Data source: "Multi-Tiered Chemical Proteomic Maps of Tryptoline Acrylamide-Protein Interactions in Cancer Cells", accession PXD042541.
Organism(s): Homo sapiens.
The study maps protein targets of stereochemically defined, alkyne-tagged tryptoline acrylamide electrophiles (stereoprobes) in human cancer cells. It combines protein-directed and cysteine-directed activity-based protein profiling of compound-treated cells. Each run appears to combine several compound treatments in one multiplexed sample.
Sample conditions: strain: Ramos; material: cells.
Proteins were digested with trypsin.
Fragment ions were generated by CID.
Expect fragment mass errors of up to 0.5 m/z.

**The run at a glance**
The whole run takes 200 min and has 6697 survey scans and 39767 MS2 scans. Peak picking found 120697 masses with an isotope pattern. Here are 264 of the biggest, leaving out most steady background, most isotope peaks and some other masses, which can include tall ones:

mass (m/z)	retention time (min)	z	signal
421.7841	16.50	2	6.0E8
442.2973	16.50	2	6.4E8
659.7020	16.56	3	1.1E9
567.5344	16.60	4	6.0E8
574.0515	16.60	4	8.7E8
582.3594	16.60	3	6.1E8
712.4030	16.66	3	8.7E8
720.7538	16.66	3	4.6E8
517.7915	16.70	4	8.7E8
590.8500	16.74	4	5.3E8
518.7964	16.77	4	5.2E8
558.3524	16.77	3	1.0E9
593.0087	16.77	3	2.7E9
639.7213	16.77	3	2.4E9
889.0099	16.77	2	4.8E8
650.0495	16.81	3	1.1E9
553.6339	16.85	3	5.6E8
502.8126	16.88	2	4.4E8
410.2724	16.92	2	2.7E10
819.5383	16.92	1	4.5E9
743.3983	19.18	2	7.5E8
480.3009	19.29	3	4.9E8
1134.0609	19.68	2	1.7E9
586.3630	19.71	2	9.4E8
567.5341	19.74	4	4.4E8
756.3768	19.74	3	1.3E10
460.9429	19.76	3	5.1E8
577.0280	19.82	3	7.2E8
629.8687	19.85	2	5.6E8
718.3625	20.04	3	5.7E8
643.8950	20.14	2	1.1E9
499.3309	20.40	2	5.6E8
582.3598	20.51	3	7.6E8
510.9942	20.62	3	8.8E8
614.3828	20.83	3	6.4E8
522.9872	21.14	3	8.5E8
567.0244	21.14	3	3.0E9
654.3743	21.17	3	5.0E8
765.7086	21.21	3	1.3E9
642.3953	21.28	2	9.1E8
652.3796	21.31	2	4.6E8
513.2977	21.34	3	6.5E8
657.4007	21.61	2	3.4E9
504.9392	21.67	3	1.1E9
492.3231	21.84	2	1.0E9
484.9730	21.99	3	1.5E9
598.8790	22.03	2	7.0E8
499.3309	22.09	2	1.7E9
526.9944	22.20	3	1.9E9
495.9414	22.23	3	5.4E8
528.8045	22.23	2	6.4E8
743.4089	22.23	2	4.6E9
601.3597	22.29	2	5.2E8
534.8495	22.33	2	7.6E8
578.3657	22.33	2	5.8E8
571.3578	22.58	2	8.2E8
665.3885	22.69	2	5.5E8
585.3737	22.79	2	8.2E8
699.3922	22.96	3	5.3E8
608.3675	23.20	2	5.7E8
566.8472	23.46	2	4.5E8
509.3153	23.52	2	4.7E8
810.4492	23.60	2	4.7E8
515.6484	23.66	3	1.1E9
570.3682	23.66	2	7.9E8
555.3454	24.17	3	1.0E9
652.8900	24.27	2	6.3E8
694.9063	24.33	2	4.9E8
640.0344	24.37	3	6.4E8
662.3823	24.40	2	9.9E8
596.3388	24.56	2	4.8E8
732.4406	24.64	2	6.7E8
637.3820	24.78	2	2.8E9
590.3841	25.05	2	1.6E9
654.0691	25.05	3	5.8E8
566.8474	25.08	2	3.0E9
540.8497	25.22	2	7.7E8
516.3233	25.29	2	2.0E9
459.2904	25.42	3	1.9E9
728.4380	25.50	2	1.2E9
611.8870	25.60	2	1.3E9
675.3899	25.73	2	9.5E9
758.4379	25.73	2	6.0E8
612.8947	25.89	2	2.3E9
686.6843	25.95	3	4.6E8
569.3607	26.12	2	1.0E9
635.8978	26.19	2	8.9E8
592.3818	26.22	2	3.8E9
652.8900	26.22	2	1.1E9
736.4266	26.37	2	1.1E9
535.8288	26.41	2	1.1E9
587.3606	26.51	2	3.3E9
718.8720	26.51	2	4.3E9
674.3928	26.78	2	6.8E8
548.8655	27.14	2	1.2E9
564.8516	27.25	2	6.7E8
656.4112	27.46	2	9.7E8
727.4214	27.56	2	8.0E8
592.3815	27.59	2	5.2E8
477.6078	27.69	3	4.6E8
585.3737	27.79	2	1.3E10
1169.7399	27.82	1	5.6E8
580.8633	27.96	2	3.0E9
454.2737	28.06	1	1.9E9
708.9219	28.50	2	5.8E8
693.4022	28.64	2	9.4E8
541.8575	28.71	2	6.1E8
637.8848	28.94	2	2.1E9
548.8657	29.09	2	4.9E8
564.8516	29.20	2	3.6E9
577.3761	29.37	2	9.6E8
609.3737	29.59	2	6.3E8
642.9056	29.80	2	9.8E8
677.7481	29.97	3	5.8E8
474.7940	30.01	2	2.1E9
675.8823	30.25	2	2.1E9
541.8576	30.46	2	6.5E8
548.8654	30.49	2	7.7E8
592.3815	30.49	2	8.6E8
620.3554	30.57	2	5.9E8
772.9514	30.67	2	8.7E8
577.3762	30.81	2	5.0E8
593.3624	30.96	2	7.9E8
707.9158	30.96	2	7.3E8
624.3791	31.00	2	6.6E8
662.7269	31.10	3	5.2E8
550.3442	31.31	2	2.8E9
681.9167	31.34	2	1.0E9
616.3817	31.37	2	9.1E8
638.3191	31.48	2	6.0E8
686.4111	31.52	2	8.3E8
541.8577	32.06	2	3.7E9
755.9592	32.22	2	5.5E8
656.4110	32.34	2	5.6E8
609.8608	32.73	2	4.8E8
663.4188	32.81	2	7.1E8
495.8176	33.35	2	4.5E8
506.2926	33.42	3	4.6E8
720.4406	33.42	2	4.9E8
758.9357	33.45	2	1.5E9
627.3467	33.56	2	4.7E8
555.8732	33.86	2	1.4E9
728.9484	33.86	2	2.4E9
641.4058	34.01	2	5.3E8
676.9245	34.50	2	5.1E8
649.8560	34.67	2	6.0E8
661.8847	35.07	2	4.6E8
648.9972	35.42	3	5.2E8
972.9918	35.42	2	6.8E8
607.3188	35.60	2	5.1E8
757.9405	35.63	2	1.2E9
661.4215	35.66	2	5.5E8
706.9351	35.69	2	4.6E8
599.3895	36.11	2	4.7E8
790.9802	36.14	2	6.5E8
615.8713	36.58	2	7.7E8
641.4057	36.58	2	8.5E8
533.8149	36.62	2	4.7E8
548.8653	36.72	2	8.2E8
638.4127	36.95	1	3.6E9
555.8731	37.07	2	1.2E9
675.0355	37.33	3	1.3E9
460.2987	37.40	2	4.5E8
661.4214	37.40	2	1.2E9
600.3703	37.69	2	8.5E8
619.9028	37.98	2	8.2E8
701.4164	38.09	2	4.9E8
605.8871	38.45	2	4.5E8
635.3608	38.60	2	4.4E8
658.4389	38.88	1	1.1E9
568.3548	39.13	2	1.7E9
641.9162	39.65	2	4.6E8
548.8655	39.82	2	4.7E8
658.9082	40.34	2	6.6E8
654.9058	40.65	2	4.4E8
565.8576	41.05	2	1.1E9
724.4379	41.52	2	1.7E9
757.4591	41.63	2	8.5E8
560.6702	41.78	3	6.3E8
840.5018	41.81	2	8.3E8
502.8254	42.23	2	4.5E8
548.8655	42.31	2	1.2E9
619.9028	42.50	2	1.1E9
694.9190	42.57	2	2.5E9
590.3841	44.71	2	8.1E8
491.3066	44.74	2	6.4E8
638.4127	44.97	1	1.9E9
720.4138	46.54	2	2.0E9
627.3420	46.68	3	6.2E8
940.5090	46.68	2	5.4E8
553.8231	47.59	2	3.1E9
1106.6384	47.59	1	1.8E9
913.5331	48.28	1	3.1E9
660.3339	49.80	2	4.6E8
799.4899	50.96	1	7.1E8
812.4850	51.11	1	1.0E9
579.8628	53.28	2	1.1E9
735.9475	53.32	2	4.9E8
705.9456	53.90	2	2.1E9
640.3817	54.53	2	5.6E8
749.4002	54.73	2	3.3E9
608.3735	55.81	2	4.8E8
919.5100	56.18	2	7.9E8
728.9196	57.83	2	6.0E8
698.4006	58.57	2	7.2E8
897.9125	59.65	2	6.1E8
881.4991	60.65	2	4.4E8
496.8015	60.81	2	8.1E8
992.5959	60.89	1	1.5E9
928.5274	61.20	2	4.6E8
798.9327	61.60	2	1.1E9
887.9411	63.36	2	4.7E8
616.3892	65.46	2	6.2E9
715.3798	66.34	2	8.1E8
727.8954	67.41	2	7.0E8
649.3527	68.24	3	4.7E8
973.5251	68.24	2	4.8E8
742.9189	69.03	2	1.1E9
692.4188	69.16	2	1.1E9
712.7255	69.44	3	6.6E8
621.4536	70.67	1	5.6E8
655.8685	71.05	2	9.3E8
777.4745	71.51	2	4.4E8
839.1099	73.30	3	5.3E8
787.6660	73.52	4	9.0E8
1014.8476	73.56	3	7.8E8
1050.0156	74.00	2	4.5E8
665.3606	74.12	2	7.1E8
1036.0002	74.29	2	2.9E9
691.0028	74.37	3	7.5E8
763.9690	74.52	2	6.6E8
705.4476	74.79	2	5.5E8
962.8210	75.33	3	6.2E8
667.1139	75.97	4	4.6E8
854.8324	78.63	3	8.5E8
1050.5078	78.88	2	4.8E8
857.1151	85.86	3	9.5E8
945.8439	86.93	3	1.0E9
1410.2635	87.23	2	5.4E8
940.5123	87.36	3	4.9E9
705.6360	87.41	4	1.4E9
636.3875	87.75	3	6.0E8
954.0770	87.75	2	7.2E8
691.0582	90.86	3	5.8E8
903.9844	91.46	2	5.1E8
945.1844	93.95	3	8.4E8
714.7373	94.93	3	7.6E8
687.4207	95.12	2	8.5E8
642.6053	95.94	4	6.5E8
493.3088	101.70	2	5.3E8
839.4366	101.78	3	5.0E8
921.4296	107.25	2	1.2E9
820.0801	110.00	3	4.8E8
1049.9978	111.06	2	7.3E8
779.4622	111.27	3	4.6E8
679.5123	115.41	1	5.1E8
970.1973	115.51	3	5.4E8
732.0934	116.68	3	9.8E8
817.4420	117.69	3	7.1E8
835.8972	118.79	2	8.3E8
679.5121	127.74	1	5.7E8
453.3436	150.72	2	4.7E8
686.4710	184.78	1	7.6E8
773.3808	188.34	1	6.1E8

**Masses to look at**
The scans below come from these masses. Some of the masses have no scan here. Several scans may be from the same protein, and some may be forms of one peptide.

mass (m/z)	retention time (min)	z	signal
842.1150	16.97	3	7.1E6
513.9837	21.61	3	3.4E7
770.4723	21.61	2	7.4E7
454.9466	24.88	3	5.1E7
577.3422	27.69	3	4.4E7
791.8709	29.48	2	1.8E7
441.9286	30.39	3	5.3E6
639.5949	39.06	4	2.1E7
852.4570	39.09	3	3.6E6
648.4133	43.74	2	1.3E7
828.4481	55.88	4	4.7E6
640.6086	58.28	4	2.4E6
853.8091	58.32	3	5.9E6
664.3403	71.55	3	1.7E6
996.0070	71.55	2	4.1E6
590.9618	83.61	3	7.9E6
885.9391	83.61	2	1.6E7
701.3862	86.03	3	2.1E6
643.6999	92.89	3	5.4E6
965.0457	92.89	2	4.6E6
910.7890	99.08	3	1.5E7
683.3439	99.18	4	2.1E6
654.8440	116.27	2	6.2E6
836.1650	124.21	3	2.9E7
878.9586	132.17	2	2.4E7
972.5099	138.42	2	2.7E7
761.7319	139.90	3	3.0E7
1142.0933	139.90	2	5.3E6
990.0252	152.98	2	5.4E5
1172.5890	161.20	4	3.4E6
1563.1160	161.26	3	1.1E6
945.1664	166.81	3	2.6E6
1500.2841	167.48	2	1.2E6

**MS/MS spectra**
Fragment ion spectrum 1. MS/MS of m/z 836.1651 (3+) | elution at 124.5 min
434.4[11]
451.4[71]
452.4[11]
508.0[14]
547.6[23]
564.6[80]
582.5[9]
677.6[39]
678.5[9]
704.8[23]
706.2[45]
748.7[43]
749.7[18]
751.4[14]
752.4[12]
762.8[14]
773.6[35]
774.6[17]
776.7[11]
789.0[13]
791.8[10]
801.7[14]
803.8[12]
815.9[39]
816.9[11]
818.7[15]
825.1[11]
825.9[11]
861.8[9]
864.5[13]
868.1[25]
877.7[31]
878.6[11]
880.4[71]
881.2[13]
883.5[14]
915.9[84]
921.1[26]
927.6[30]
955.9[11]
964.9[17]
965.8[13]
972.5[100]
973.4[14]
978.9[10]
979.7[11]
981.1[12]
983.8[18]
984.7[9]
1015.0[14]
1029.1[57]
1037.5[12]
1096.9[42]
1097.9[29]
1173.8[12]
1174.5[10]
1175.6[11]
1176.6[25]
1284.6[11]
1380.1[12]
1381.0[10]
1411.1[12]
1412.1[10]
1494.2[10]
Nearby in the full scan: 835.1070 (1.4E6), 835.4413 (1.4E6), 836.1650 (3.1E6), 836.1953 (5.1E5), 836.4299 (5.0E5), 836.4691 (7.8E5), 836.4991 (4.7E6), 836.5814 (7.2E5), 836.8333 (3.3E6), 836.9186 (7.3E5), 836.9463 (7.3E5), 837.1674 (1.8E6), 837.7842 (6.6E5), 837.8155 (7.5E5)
Ions assigned:
451.4,y1+ +K[TMTpro]
564.6,y2+ +L
677.6,y3+ +L
748.7,y4+ +A
877.7,y5+ +E
508.0,y6++ +H
1411.1,y10+
706.2,y10++
762.8,y11++ +L
1037.5,y16++
434.4,b1+ +[TMTpro]-E
773.6,b4+ +LPE
983.8,b6+ +PI
1096.9,b7+ +L
1380.1,b10+ +PAD
815.9,b12++ +LH
880.4,b13++ +E
915.9,b14++ +A
972.5,b15++ +L
547.6,b2+ or y2-NH3+
452.4,y1+ isotope
678.5,y3+ isotope
749.7,y4+ isotope
774.6,b4+ isotope
878.6,y5+ isotope
984.7,b6+ isotope
1097.9,b7+ isotope
1381.0,b10+ isotope
1412.1,y10+ isotope
Likeliest peptide: [TMTpro]-ELPEPILPADLHEALLK[TMTpro]
How sure: almost certain

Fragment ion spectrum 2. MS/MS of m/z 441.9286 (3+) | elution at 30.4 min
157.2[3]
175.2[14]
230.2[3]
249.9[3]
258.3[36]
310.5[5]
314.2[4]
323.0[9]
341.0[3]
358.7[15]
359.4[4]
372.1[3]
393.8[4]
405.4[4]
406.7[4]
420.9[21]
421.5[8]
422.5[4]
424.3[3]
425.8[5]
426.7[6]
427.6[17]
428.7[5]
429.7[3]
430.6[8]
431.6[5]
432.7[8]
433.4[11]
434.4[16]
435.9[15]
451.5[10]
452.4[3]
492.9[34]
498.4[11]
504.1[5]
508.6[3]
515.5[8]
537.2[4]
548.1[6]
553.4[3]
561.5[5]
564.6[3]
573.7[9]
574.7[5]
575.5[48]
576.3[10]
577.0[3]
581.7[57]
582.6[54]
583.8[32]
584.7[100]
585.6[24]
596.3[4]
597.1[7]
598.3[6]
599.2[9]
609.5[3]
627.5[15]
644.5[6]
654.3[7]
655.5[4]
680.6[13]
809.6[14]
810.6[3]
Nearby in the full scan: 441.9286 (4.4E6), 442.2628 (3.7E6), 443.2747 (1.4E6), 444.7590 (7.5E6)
Ions assigned:
175.2,y1+ +R
515.5,y4+ +ALR
258.3,y4++
644.5,y5+ +E
323.0,y5++
434.4,b1+ +[TMTpro]-E
680.6,b3+ +FV
809.6,b4+ +E
405.4,b4++
575.5,b7++ +ALR
498.4,y4-NH3+
627.5,y5-NH3+
553.4,a2+
810.6,b4+ isotope
Likeliest peptide: [TMTpro]-EFVEALRR
How sure: almost certain

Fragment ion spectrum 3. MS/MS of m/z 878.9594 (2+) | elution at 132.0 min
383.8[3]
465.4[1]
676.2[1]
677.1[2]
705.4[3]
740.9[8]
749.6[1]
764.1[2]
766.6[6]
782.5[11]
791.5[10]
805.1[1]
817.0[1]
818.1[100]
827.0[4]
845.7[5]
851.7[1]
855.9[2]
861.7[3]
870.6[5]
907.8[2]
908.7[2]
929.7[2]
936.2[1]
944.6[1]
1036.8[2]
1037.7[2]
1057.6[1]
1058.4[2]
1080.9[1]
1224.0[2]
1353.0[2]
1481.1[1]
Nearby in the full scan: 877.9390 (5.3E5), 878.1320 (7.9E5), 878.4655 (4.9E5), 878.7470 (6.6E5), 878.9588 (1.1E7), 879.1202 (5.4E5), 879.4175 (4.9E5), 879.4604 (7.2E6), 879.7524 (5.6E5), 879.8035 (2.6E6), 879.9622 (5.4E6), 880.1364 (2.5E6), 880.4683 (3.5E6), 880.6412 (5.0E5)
Ions assigned:
1036.8,b6+
791.5,b4-NH3+
1037.7,b6+ isotope
Likeliest peptide: [TMTpro]-VQYLVEWEGATAS
How sure: about even

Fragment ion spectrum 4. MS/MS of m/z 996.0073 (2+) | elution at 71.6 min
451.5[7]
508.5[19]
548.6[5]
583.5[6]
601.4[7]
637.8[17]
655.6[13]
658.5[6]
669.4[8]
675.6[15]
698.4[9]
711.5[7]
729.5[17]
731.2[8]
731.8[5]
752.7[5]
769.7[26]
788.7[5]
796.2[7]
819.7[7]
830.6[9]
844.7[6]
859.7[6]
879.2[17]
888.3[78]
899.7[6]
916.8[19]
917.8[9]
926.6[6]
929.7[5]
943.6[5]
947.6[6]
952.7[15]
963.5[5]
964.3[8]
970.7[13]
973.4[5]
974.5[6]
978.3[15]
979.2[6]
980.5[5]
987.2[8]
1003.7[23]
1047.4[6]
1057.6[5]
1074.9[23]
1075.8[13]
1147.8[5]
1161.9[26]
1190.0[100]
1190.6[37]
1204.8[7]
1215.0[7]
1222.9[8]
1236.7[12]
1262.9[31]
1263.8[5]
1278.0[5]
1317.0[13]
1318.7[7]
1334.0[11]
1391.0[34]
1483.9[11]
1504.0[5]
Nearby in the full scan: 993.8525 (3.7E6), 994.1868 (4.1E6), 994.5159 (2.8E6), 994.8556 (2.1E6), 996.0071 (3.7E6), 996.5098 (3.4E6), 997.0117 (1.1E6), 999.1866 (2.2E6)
Ions assigned:
451.5,y1+ +K[TMTpro]
508.5,y2+ +G
655.6,y3+ +F
769.7,y4+ +N
916.8,y5+ +F
1003.7,y6+ +S
1074.9,y7+ +A
1161.9,y8+ +S
1262.9,y9+ +T
1334.0,y10+ +A
1391.0,y11+ +G
1504.0,y12+ +L
796.2,y13++ +S
888.3,y15++ +PS
601.4,b6+
658.5,b7+ +G
729.5,b8+ +A
830.6,b9+ +T
1222.9,b13+
1483.9,b15+ +NF
1317.0,y10-NH3+
879.2,y15-H2O++
583.5,b6-H2O+
711.5,b8-H2O+
970.7,b11-H2O+
1057.6,b12-H2O+
1204.8,b13-H2O+
987.2,prec-H2O++
1263.8,y9+ isotope
Likeliest peptide: TDPSSLGATSASFNFGK[TMTpro]
How sure: almost certain

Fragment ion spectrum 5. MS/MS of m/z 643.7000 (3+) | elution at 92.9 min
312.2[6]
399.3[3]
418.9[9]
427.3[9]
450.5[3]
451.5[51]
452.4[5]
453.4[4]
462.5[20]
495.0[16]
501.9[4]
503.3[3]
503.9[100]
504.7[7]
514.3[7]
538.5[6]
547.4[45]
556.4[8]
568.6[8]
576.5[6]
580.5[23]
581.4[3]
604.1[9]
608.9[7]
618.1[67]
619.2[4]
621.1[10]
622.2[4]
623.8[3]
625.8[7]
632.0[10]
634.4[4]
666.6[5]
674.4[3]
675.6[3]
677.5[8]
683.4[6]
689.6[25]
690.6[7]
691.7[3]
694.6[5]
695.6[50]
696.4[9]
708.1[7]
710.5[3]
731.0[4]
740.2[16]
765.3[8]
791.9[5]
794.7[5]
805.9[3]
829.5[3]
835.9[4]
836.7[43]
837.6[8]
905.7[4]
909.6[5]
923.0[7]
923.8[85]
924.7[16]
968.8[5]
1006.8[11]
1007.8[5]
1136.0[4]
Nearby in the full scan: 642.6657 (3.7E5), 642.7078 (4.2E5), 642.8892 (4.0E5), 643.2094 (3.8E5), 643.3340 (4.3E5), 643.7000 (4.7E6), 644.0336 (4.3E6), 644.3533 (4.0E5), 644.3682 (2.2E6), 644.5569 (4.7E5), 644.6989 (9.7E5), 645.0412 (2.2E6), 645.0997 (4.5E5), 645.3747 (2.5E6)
Ions assigned:
451.5,y1+ +K[TMTpro]
580.5,y2+ +E
695.6,y3+ +D
794.7,y4+ +V
909.6,y5+ +D
1006.8,y6+ +P
503.9,y6++
547.4,y7++ +S
621.1,y8++ +F
576.5,b3+ +[TMTpro]-TGL
689.6,b4+ +L
836.7,b5+ +F
418.9,b5++
923.8,b6+ +S
462.5,b6++
568.6,b8++ +PD
618.1,b9++ +V
740.2,b11++ +DE
495.0,y6-H2O++
905.7,b6-H2O+
731.0,b11-H2O++
677.5,y9++ or y3-H2O+
452.4,y1+ isotope
581.4,y2+ isotope
690.6,b4+ isotope
696.4,y3+ isotope
837.6,b5+ isotope
924.7,b6+ isotope
1007.8,y6+ isotope
Likeliest peptide: [TMTpro]-TGLLFSPDVDEK[TMTpro]
How sure: almost certain

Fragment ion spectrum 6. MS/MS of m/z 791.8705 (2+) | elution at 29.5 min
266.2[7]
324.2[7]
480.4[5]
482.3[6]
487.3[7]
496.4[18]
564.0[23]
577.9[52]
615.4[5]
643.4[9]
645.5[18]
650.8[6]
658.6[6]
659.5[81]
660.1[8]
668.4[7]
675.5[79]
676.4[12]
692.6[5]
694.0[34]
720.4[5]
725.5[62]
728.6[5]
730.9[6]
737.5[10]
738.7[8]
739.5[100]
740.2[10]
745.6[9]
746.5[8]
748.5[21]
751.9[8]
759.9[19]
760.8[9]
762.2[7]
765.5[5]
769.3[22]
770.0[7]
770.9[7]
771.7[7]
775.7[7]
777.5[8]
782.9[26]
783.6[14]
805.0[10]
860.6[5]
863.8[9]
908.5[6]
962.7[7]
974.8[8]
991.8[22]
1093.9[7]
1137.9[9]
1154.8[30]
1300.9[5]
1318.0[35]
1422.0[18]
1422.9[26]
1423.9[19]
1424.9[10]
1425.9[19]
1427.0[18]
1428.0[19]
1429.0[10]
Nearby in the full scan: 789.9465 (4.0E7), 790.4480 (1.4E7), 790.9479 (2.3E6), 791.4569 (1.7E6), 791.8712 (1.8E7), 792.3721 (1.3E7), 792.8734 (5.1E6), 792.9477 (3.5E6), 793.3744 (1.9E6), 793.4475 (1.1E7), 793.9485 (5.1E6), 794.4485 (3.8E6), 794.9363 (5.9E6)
Ions assigned:
266.2,y2+ +C[Carbamidomethyl]S
720.4,y5+ +QYY
908.5,y7+ +GM
675.5,b3+ +[TMTpro]-RVD
863.8,b5+ +GM
991.8,b6+ +Q
496.4,b6++
1154.8,b7+ +Y
577.9,b7++
1318.0,b8+ +Y
659.5,b8++
739.5,b9++ +C[Carbamidomethyl]
658.6,b3-NH3+
974.8,b6-NH3+
1137.9,b7-NH3+
1300.9,b8-NH3+
782.9,prec-H2O++
676.4,b3+ isotope
Likeliest peptide: [TMTpro]-RVDGMQYYC[Carbamidomethyl]S
How sure: almost certain

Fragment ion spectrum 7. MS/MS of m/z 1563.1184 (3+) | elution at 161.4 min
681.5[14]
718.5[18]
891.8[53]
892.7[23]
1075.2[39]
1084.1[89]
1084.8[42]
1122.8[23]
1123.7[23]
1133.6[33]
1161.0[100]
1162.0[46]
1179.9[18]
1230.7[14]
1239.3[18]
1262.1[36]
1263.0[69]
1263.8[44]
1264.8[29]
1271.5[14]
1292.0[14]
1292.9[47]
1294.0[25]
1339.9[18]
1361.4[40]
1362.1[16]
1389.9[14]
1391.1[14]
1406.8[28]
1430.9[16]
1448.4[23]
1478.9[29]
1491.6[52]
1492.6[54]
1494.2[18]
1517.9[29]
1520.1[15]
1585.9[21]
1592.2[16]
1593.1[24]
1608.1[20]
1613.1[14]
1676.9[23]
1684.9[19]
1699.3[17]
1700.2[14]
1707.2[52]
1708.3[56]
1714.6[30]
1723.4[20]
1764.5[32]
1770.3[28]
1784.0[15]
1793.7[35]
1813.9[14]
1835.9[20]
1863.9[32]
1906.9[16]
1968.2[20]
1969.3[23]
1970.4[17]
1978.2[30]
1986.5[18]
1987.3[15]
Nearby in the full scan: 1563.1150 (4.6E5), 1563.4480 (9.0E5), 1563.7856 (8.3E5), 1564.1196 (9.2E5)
Ions assigned:
681.5,y6+
891.8,y8+ +PI
1161.0,y11+ +PAT
1391.1,y13+ +ET
1520.1,y14+ +E
1491.6,y27++
718.5,b4+
1122.8,b7+ +EQF
1179.9,b8+ +G
1292.9,b9+ +I
1478.9,b10+ +W
1592.2,b11+ +L
1707.2,b12+ +D
1968.2,b15+ +SSS
1764.5,b28++
1262.1,y12+ or b20++
892.7,y8+ isotope
1162.0,y11+ isotope
1294.0,b9+ isotope
1708.3,b12+ isotope
1969.3,b15+ isotope
Likeliest peptide: [TMTpro]-VQADEQFGIWLDSSSPEQTVPYLWSEETPATPIGQAIHR
How sure: highly likely

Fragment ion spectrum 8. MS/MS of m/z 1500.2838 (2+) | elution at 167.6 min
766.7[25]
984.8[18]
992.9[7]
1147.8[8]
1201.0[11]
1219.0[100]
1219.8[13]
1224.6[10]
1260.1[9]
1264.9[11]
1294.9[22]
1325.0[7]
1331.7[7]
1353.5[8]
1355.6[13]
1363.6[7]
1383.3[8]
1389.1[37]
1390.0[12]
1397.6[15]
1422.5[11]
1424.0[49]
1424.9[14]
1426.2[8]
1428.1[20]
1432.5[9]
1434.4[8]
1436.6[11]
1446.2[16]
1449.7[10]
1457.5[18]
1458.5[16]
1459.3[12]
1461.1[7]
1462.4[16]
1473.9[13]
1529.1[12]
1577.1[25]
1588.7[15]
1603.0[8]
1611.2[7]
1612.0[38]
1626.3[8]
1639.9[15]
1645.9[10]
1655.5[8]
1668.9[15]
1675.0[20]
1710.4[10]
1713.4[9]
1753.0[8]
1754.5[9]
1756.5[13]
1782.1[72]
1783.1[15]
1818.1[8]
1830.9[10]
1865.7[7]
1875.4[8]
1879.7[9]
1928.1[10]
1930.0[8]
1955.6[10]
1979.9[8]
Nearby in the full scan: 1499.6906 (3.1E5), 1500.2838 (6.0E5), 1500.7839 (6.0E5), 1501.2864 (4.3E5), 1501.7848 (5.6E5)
Ions assigned: -
Likeliest peptide: unknown

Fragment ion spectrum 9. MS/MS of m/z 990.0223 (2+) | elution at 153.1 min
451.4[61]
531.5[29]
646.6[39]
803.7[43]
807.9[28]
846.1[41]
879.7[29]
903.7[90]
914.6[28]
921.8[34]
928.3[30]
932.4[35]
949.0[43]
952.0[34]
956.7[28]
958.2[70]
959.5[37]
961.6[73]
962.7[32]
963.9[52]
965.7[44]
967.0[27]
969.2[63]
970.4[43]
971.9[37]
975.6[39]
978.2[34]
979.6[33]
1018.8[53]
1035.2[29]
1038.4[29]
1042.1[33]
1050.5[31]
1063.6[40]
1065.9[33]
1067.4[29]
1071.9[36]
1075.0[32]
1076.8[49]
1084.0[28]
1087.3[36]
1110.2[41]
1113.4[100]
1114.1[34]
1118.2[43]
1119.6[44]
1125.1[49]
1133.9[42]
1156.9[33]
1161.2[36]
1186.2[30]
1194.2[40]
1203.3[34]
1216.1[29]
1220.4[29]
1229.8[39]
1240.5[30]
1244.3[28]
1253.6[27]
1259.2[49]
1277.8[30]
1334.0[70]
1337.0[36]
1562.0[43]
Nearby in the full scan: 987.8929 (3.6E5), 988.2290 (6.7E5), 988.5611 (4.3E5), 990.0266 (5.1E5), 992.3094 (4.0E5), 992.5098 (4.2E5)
Ions assigned: -
Likeliest peptide: unknown

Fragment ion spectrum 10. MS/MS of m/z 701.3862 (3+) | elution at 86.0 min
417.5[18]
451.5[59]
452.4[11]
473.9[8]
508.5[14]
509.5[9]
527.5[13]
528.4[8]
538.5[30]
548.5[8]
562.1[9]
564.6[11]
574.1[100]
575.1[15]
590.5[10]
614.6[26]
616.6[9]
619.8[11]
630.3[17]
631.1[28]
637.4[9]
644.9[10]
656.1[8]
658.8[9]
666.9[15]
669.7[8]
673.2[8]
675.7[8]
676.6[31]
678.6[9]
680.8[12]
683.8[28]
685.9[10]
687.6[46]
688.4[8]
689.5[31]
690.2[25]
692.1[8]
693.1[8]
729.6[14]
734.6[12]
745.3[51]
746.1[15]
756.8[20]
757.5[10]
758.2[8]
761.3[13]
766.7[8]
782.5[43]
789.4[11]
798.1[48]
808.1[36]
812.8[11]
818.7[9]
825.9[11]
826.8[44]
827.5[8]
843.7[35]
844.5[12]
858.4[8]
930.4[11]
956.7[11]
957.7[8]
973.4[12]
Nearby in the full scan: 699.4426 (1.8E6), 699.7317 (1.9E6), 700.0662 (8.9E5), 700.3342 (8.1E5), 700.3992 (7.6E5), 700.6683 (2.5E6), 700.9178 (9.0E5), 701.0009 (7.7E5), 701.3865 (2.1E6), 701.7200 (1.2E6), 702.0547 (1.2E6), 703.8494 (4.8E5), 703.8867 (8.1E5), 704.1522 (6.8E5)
Ions assigned:
451.5,y1+ +K[TMTpro]
614.6,y2+ +Y
729.6,y3+ +D
843.7,y4+ +N
956.7,y5+ +L
734.6,b3+ +[TMTpro]-YEH
417.5,b4++ +V
473.9,b5++ +L
538.5,b6++ +E
574.1,b7++ +A
687.6,b9++ +LN
745.3,b10++ +D
826.8,b11++ +Y
452.4,y1+ isotope
844.5,y4+ isotope
957.7,y5+ isotope
Likeliest peptide: [TMTpro]-YEHVLEALNDYK[TMTpro]
How sure: almost certain

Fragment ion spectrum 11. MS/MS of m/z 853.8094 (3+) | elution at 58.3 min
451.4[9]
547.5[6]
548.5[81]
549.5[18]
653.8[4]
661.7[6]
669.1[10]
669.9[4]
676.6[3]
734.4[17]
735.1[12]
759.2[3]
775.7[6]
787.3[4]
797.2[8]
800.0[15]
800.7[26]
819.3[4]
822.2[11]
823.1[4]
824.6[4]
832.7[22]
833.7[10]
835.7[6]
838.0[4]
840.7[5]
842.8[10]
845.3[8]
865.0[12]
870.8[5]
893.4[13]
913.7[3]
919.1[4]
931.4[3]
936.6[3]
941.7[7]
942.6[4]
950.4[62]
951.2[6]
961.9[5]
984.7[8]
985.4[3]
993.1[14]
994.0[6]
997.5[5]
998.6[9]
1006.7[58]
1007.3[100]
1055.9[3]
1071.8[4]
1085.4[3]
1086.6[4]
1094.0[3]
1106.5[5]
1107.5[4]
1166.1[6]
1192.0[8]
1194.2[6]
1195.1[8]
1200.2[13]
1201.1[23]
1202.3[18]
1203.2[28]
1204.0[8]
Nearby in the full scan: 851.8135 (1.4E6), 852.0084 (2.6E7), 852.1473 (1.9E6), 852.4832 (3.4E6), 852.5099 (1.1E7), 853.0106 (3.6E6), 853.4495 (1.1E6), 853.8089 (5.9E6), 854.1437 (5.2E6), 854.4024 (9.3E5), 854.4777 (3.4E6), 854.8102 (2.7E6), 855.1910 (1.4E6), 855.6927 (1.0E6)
Ions assigned:
451.4,y1+ +K[TMTpro]
548.5,y2+ +P
661.7,y3+ +L
775.7,y4+ +N
1071.8,y13++
669.1,b6++
800.0,b8++ +MM
893.4,b10++ +EG
950.4,b11++ +N
1006.7,b12++ +L
832.7,y5+ or b2-H2O+
549.5,y2+ isotope
Likeliest peptide: [TMTpro]-LK[TMTpro]ENENMMEGNLPK[TMTpro]
How sure: almost certain

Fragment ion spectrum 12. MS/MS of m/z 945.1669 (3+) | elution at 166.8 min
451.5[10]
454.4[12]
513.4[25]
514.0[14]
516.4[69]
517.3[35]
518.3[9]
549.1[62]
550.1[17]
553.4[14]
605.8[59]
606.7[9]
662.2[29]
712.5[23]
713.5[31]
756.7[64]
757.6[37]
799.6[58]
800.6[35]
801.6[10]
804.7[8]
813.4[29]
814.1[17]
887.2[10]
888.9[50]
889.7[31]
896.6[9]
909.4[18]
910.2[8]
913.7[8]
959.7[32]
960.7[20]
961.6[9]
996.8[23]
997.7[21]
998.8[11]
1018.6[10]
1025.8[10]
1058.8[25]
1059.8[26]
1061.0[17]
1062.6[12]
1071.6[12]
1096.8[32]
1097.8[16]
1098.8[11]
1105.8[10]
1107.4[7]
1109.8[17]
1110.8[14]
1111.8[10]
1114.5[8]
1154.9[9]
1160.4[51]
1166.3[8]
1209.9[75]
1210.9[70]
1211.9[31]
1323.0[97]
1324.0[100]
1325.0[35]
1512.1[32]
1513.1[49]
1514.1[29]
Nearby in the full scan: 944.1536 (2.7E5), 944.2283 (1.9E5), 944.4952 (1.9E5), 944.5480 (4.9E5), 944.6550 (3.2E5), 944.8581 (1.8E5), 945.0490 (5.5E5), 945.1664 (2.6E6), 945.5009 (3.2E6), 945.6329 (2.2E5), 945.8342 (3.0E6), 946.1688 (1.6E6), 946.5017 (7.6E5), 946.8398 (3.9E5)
Ions assigned:
516.4,y4+
712.5,y6+ +PV
799.6,y7+ +S
959.7,y8+ +C[Carbamidomethyl]
1058.8,y9+ +V
1512.1,y13+
756.7,y13++
813.4,y14++ +L
896.6,b5+
1096.8,b7+ +EA
1209.9,b8+ +I
1323.0,b9+ +L
662.2,b9++
888.9,b13++
800.6,y7+ isotope
960.7,y8+ isotope
1097.8,b7+ isotope
1210.9,b8+ isotope
1324.0,b9+ isotope
Likeliest peptide: [TMTpro]-FSLDEEAILPDQIVC[Carbamidomethyl]SPVPMLR
How sure: highly likely

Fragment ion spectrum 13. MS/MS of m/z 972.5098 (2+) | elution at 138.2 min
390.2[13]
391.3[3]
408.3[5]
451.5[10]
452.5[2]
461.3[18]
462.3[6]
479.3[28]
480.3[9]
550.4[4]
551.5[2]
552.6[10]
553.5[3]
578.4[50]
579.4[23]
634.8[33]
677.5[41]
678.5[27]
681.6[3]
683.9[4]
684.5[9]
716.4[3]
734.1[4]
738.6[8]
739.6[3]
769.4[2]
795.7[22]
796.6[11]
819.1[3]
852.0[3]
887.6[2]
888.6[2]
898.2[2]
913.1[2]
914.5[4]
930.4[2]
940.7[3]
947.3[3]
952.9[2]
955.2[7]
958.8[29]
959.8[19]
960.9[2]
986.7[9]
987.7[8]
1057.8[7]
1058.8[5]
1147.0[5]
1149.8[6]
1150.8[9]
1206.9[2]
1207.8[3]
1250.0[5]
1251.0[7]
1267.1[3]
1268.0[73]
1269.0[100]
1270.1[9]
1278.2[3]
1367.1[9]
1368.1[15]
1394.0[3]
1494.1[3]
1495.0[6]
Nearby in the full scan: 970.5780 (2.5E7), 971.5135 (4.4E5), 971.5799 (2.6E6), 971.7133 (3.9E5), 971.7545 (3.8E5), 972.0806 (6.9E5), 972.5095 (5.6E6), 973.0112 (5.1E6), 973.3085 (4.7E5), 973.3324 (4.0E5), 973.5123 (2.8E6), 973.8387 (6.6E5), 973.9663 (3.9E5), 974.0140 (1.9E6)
Ions assigned: -
Likeliest peptide: unassigned

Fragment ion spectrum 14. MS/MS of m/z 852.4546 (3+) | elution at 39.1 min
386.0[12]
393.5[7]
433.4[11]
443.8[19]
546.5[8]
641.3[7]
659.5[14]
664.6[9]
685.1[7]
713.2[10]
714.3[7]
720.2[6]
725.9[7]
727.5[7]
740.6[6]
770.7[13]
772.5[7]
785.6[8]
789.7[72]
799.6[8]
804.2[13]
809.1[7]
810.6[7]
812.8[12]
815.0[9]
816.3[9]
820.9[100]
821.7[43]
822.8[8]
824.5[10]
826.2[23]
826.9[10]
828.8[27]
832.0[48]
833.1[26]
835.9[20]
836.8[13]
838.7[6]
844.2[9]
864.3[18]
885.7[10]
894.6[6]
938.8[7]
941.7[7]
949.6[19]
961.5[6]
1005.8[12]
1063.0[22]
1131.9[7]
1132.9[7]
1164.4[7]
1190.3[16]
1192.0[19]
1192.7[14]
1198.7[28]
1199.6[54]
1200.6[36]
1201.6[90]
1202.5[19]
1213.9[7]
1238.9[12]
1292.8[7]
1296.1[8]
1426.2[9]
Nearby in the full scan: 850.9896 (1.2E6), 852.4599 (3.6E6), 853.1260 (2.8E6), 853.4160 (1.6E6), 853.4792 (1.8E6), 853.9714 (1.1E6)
Ions assigned:
770.7,y3+ +K[TMTpro]YR
386.0,y3++
885.7,y4+ +D
713.2,y9++
1005.8,y15++
433.4,b1+ +[TMTpro]-Q
546.5,b2+ +L
659.5,b3+ +L
835.9,b13++
826.9,b13-H2O++
Likeliest peptide: [TMTpro]-QLLC[Carbamidomethyl]GAAIGTHEDDK[TMTpro]YR
How sure: highly likely

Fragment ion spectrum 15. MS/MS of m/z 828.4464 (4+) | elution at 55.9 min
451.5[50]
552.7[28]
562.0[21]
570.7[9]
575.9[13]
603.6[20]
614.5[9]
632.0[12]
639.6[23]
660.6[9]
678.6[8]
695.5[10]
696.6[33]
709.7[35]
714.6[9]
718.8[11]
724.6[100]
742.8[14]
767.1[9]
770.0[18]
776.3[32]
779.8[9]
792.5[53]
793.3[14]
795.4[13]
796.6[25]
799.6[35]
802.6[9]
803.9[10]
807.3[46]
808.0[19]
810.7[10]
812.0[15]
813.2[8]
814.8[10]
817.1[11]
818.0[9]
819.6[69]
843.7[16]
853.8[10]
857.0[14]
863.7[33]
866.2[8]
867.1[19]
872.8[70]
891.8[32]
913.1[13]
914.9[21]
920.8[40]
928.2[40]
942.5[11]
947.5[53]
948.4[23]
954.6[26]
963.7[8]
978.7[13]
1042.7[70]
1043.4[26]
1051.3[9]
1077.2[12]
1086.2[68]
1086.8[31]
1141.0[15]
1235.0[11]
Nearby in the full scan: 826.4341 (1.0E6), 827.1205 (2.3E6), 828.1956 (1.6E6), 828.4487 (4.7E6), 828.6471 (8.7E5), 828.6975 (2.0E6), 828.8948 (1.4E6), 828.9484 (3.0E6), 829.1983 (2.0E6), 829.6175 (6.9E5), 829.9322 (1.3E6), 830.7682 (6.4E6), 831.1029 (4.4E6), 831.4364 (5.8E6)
Ions assigned:
451.5,y1+ +K[TMTpro]
639.6,y3+ +ST
696.6,y4+ +G
843.7,y5+ +F
1141.0,y8+ +PSL
614.5,y9++ +S
863.7,b11++
928.2,b12++ +E
978.7,b13++ +T
1042.7,b14++ +Q
1086.2,b15++ +S
1235.0,b18++ +PSL
678.6,y10++ or y4-H2O+
Likeliest peptide: [TMTpro]-NSESESNK[TMTpro]VAAETQSPSLFGSTK[TMTpro]
How sure: almost certain

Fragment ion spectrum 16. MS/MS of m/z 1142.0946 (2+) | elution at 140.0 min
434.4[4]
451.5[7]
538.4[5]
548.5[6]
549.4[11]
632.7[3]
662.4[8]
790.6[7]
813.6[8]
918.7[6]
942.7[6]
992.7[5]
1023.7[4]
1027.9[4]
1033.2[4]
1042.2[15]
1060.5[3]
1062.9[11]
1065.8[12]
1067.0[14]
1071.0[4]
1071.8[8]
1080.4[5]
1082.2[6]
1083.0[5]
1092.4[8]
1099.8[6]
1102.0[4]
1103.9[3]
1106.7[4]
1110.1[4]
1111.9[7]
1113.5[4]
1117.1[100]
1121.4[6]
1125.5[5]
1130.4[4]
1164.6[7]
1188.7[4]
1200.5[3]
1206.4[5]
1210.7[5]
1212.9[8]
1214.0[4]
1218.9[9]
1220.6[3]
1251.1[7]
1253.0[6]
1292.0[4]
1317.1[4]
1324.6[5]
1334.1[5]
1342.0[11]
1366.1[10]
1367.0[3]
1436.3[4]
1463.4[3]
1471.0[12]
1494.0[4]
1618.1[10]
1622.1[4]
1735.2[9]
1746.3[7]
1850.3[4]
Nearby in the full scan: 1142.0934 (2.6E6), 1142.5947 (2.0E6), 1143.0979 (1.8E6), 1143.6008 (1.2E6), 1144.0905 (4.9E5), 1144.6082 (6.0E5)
Ions assigned:
451.5,y1+ +K[TMTpro]
538.4,y2+ +S
813.6,y4+ +FQ
942.7,y5+ +E
1071.8,y6+ +E
1218.9,y7+ +F
1366.1,y8+ +F
1494.0,y9+ +Q
1622.1,y10+ +Q
1735.2,y11+ +I
1850.3,y12+ +D
549.4,b2+ +[TMTpro]-ED
662.4,b3+ +I
790.6,b4+ +Q
918.7,b5+ +Q
1065.8,b6+ +F
1212.9,b7+ +F
1342.0,b8+ +E
1471.0,b9+ +E
1618.1,b10+ +F
1746.3,b11+ +Q
1214.0,b7+ isotope
1367.0,y8+ isotope
Likeliest peptide: [TMTpro]-EDIQQFFEEFQSK[TMTpro]
How sure: almost certain

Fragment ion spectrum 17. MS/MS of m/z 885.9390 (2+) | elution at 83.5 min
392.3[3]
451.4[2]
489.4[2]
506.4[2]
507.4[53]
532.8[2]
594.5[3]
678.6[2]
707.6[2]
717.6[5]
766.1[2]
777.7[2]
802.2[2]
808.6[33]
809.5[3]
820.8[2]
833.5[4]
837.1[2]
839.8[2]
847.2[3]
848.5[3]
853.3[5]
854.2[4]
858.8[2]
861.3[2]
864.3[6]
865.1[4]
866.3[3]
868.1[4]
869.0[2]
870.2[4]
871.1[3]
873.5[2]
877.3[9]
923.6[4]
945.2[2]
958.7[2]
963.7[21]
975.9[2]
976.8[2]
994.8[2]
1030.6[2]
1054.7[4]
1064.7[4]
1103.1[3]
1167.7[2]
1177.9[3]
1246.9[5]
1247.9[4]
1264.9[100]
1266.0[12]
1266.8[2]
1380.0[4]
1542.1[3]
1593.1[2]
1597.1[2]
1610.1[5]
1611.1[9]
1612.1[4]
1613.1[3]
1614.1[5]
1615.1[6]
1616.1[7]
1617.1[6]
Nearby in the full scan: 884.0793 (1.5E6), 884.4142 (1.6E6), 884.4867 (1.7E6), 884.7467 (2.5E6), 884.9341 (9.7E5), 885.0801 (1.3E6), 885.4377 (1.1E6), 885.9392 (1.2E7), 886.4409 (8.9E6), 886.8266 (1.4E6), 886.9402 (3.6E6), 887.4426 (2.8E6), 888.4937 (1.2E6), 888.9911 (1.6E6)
Ions assigned:
594.5,y5+
707.6,y6+ +L
808.6,y7+ +T
923.6,y8+ +D
1054.7,y9+ +M
1167.7,y10+ +L
1264.9,y11+ +P
1380.0,y12+ +D
392.3,b1+ +[TMTpro]-S
717.6,b4+ +DPL
963.7,b6+ +MD
1064.7,b7+ +T
1177.9,b8+ +L
1597.1,b12+
507.4,y4+ or b2+
877.3,prec-H2O++
809.5,y7+ isotope
1266.0,y11+ isotope
Likeliest peptide: [TMTpro]-SDPLMDTLSSMNR
How sure: almost certain

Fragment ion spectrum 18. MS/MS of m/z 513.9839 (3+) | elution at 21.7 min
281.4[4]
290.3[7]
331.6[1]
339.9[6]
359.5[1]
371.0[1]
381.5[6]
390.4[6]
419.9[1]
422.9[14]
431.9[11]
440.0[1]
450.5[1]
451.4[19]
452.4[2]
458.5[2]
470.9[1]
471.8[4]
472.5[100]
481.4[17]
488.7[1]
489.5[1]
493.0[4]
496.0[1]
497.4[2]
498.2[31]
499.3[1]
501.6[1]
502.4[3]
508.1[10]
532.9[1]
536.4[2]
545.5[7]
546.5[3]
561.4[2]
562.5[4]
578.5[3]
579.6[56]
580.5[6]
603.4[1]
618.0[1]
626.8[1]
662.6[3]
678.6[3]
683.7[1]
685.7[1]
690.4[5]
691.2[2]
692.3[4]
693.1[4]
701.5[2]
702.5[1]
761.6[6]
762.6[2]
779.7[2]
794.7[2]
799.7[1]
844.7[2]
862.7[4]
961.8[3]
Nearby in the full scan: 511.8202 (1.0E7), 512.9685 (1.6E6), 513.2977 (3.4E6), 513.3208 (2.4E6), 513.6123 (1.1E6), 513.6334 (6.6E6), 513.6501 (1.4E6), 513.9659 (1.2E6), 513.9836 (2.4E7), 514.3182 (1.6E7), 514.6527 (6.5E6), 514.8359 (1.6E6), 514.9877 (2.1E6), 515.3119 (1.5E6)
Ions assigned:
451.4,y1+ +K[TMTpro]
579.6,y2+ +Q
290.3,y2++
678.6,y3+ +V
339.9,y3++
390.4,y4++ +T
662.6,b3+ +[TMTpro]-QTQ
761.6,b4+ +V
862.7,b5+ +T
431.9,b5++
961.8,b6+ +V
481.4,b6++
562.5,y2-NH3+
844.7,b5-H2O+
422.9,b5-H2O++
472.5,b6-H2O++
508.1,prec-H2O+++
452.4,y1+ isotope
580.5,y2+ isotope
762.6,b4+ isotope
Likeliest peptide: [TMTpro]-QTQVTVQK[TMTpro]
How sure: almost certain

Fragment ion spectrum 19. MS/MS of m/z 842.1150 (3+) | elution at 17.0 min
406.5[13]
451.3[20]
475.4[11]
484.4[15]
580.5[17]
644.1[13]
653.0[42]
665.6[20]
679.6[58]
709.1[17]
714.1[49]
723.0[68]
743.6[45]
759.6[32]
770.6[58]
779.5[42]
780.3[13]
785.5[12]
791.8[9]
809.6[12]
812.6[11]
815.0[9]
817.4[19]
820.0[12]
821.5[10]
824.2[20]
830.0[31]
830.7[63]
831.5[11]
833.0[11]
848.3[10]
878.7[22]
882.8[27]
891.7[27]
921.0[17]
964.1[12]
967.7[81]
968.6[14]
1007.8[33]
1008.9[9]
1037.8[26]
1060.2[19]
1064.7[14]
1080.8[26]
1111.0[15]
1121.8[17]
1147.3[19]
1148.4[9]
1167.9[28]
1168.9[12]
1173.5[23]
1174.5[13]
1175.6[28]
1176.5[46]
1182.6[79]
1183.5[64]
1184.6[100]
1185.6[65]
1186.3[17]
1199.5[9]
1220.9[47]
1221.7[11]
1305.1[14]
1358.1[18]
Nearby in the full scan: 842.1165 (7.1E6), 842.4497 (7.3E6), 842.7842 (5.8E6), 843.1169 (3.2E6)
Ions assigned:
451.3,y1+ +K[TMTpro]
743.6,y3+ +YE
830.7,y4+ +S
967.7,y5+ +H
1080.8,y6+ +L
1167.9,y7+ +S
1305.1,y8+ +H
653.0,y8++
759.6,y11++ +GGV
824.2,y12++ +E
1060.2,y17++
406.5,b1+ +[TMTpro]-T
878.7,b6+
1007.8,b7+ +E
1064.7,b8+ +G
1121.8,b9+ +G
1220.9,b10+ +V
1358.1,b11+ +H
679.6,b11++
723.0,b12++ +S
848.3,b14++ +LH
891.7,b15++ +S
1037.8,b17++ +YE
812.6,y4-H2O+
475.4,b2-H2O+
714.1,b12-H2O++
770.6,b13-H2O++
882.8,b15-H2O++
580.5,y2+ or b3+
779.5,b5+ or b13++
964.1,b16-H2O++ or y15-H2O++
831.5,y4+ isotope
968.6,y5+ isotope
1008.9,b7+ isotope
1168.9,y7+ isotope
1221.7,b10+ isotope
Likeliest peptide: [TMTpro]-TSSAQVEGGVHSLHSYEK[TMTpro]
How sure: almost certain

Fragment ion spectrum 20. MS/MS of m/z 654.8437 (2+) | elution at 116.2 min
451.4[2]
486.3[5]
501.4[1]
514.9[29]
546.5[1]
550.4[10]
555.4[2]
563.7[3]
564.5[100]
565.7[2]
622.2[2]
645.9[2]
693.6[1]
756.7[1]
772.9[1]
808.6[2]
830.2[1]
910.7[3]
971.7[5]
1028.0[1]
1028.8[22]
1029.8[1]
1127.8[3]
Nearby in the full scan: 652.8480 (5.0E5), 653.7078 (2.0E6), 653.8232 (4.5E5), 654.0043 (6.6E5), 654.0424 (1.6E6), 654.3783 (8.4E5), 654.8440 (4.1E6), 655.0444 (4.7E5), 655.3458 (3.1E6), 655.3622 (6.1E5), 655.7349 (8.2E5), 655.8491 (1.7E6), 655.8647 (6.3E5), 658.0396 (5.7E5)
Ions assigned:
808.6,b4+
971.7,b5+ +Y
1028.8,b6+ +G
1127.8,b7+ +V
645.9,prec-H2O++
1029.8,b6+ isotope
Likeliest peptide: [TMTpro]-LQFDYGVY
How sure: highly likely

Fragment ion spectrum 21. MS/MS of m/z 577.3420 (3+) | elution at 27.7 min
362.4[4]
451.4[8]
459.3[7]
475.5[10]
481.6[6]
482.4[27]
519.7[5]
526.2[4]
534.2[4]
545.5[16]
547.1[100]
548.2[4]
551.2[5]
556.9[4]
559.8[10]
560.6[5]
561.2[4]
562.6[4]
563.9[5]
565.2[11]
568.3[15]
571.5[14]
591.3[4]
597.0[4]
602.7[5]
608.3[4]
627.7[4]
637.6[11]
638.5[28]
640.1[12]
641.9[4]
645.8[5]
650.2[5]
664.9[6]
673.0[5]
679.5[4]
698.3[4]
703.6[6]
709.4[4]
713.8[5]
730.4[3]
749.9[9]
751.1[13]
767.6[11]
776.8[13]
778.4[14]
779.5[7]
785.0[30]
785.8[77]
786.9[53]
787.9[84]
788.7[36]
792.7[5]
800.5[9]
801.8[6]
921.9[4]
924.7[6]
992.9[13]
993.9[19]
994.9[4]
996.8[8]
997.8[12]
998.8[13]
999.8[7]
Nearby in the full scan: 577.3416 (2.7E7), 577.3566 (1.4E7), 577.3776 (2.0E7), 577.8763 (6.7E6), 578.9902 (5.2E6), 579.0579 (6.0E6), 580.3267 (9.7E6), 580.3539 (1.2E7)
Ions assigned: -
Likeliest peptide: no peptide assigned

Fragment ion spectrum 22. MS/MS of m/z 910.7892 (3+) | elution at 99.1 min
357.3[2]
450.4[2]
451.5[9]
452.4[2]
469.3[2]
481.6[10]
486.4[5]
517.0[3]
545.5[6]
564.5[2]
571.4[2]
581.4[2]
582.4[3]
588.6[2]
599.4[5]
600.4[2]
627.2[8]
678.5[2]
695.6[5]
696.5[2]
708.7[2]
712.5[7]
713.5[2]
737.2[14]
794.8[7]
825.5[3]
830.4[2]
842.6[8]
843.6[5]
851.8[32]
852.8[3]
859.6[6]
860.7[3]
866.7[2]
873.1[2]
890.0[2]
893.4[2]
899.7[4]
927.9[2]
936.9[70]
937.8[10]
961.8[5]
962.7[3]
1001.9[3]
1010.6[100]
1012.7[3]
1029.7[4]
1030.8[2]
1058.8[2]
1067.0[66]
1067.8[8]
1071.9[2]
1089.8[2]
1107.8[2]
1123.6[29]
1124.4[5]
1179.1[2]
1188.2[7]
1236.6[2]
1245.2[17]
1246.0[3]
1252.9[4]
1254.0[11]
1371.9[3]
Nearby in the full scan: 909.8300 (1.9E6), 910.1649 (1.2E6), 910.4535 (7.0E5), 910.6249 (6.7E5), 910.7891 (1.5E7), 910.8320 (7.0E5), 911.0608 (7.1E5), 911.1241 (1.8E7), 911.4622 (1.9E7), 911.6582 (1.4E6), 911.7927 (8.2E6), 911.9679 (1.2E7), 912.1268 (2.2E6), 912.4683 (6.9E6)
Ions assigned:
451.5,y1+ +K[TMTpro]
588.6,y2+ +H
961.8,y5+ +PFE
481.6,y5++
517.0,y6++ +A
1089.8,y7+ +G
545.5,y7++
627.2,y8++ +Y
737.2,y10++ +GY
851.8,y12++ +ND
936.9,y14++ +GL
1067.0,y16++ +IF
357.3,b3+ +NQN
486.4,b4+ +E
599.4,b5+ +I
712.5,b6+ +I
859.6,b7+ +F
1029.7,b9+ +GL
469.3,b4-NH3+
582.4,b5-NH3+
695.6,b6-NH3+
1012.7,b9-NH3+
452.4,y1+ isotope
600.4,b5+ isotope
696.5,b6-NH3+ isotope
713.5,b6+ isotope
860.7,b7+ isotope
962.7,y5+ isotope
1030.8,b9+ isotope
Likeliest peptide: NQNEIIFGLNDGYYGAPFEHK[TMTpro]
How sure: almost certain

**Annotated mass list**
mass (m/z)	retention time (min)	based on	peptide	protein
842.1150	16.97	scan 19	[TMTpro]-TSSAQVEGGVHSLHSYEK[TMTpro]	IMPDH2
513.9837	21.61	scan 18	[TMTpro]-QTQVTVQK[TMTpro]	UVRAG
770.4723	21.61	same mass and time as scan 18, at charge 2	[TMTpro]-QTQVTVQK[TMTpro]	UVRAG
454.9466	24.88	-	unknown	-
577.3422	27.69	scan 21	unknown	-
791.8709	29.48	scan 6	[TMTpro]-RVDGMQYYC[Carbamidomethyl]S	UBR7
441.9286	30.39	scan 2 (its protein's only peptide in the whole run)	[TMTpro]-EFVEALRR	IFIH1 (rests on one peptide)
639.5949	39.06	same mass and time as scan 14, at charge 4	[TMTpro]-QLLC[Carbamidomethyl]GAAIGTHEDDK[TMTpro]YR	IMPDH2
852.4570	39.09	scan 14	[TMTpro]-QLLC[Carbamidomethyl]GAAIGTHEDDK[TMTpro]YR	IMPDH2
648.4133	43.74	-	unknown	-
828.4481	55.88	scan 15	[TMTpro]-NSESESNK[TMTpro]VAAETQSPSLFGSTK[TMTpro]	NUP50
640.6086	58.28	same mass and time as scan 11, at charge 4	[TMTpro]-LK[TMTpro]ENENMMEGNLPK[TMTpro]	ARHGAP11A
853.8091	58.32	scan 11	[TMTpro]-LK[TMTpro]ENENMMEGNLPK[TMTpro]	ARHGAP11A
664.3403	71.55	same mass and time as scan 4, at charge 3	TDPSSLGATSASFNFGK[TMTpro]	NUP50
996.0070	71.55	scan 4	TDPSSLGATSASFNFGK[TMTpro]	NUP50
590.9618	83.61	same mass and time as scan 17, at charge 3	[TMTpro]-SDPLMDTLSSMNR	UBR7
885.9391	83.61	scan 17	[TMTpro]-SDPLMDTLSSMNR	UBR7
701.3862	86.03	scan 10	[TMTpro]-YEHVLEALNDYK[TMTpro]	MTF2
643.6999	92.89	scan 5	[TMTpro]-TGLLFSPDVDEK[TMTpro]	ARHGAP11A
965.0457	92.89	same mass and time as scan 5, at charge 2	[TMTpro]-TGLLFSPDVDEK[TMTpro]	ARHGAP11A
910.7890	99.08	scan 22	NQNEIIFGLNDGYYGAPFEHK[TMTpro]	UVRAG
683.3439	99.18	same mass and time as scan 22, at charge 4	NQNEIIFGLNDGYYGAPFEHK[TMTpro]	UVRAG
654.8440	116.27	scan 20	[TMTpro]-LQFDYGVY	UVRAG
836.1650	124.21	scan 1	[TMTpro]-ELPEPILPADLHEALLK[TMTpro]	ARHGAP11A (or a close relative)
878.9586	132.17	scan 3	[TMTpro]-VQYLVEWEGATAS (uncertain)	MTF2, if the peptide is right
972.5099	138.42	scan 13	unknown	-
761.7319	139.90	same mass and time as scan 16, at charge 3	[TMTpro]-EDIQQFFEEFQSK[TMTpro]	UBR7
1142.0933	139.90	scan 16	[TMTpro]-EDIQQFFEEFQSK[TMTpro]	UBR7
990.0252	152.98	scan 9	unknown	-
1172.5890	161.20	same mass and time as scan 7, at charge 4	[TMTpro]-VQADEQFGIWLDSSSPEQTVPYLWSEETPATPIGQAIHR	DYNC1H1
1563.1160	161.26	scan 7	[TMTpro]-VQADEQFGIWLDSSSPEQTVPYLWSEETPATPIGQAIHR	DYNC1H1
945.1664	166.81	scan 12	[TMTpro]-FSLDEEAILPDQIVC[Carbamidomethyl]SPVPMLR	XRN2
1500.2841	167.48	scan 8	unknown	-

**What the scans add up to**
- Scans 1, 5 and 11: 3 peptides of Rho GTPase-activating protein 11A (ARHGAP11A, Q6P4F7). These scans cover residues 127-143, 479-490 and 737-750 of its 1023 residues. 1 of the peptides could also come from a close relative.
- Scans 4 and 15: 2 peptides of Nuclear pore complex protein Nup50 (NUP50, Q9UKX7). These scans cover residues 207-229 and 259-275 of its 468 residues.
- Scans 6, 16 and 17: 3 peptides of Putative E3 ubiquitin-protein ligase UBR7 (UBR7, Q8N806). These scans cover residues 354-366, 400-412 and 416-425 of its 425 residues.
- Scans 14 and 19: 2 peptides of Inosine-5'-monophosphate dehydrogenase 2 (IMPDH2, P12268). These scans cover residues 243-259 and 494-511 of its 514 residues.
- Scans 18, 20 and 22: 3 peptides of UV radiation resistance-associated gene protein (UVRAG, Q9P2Y5). These scans cover residues 149-169, 208-215 and 420-427 of its 699 residues.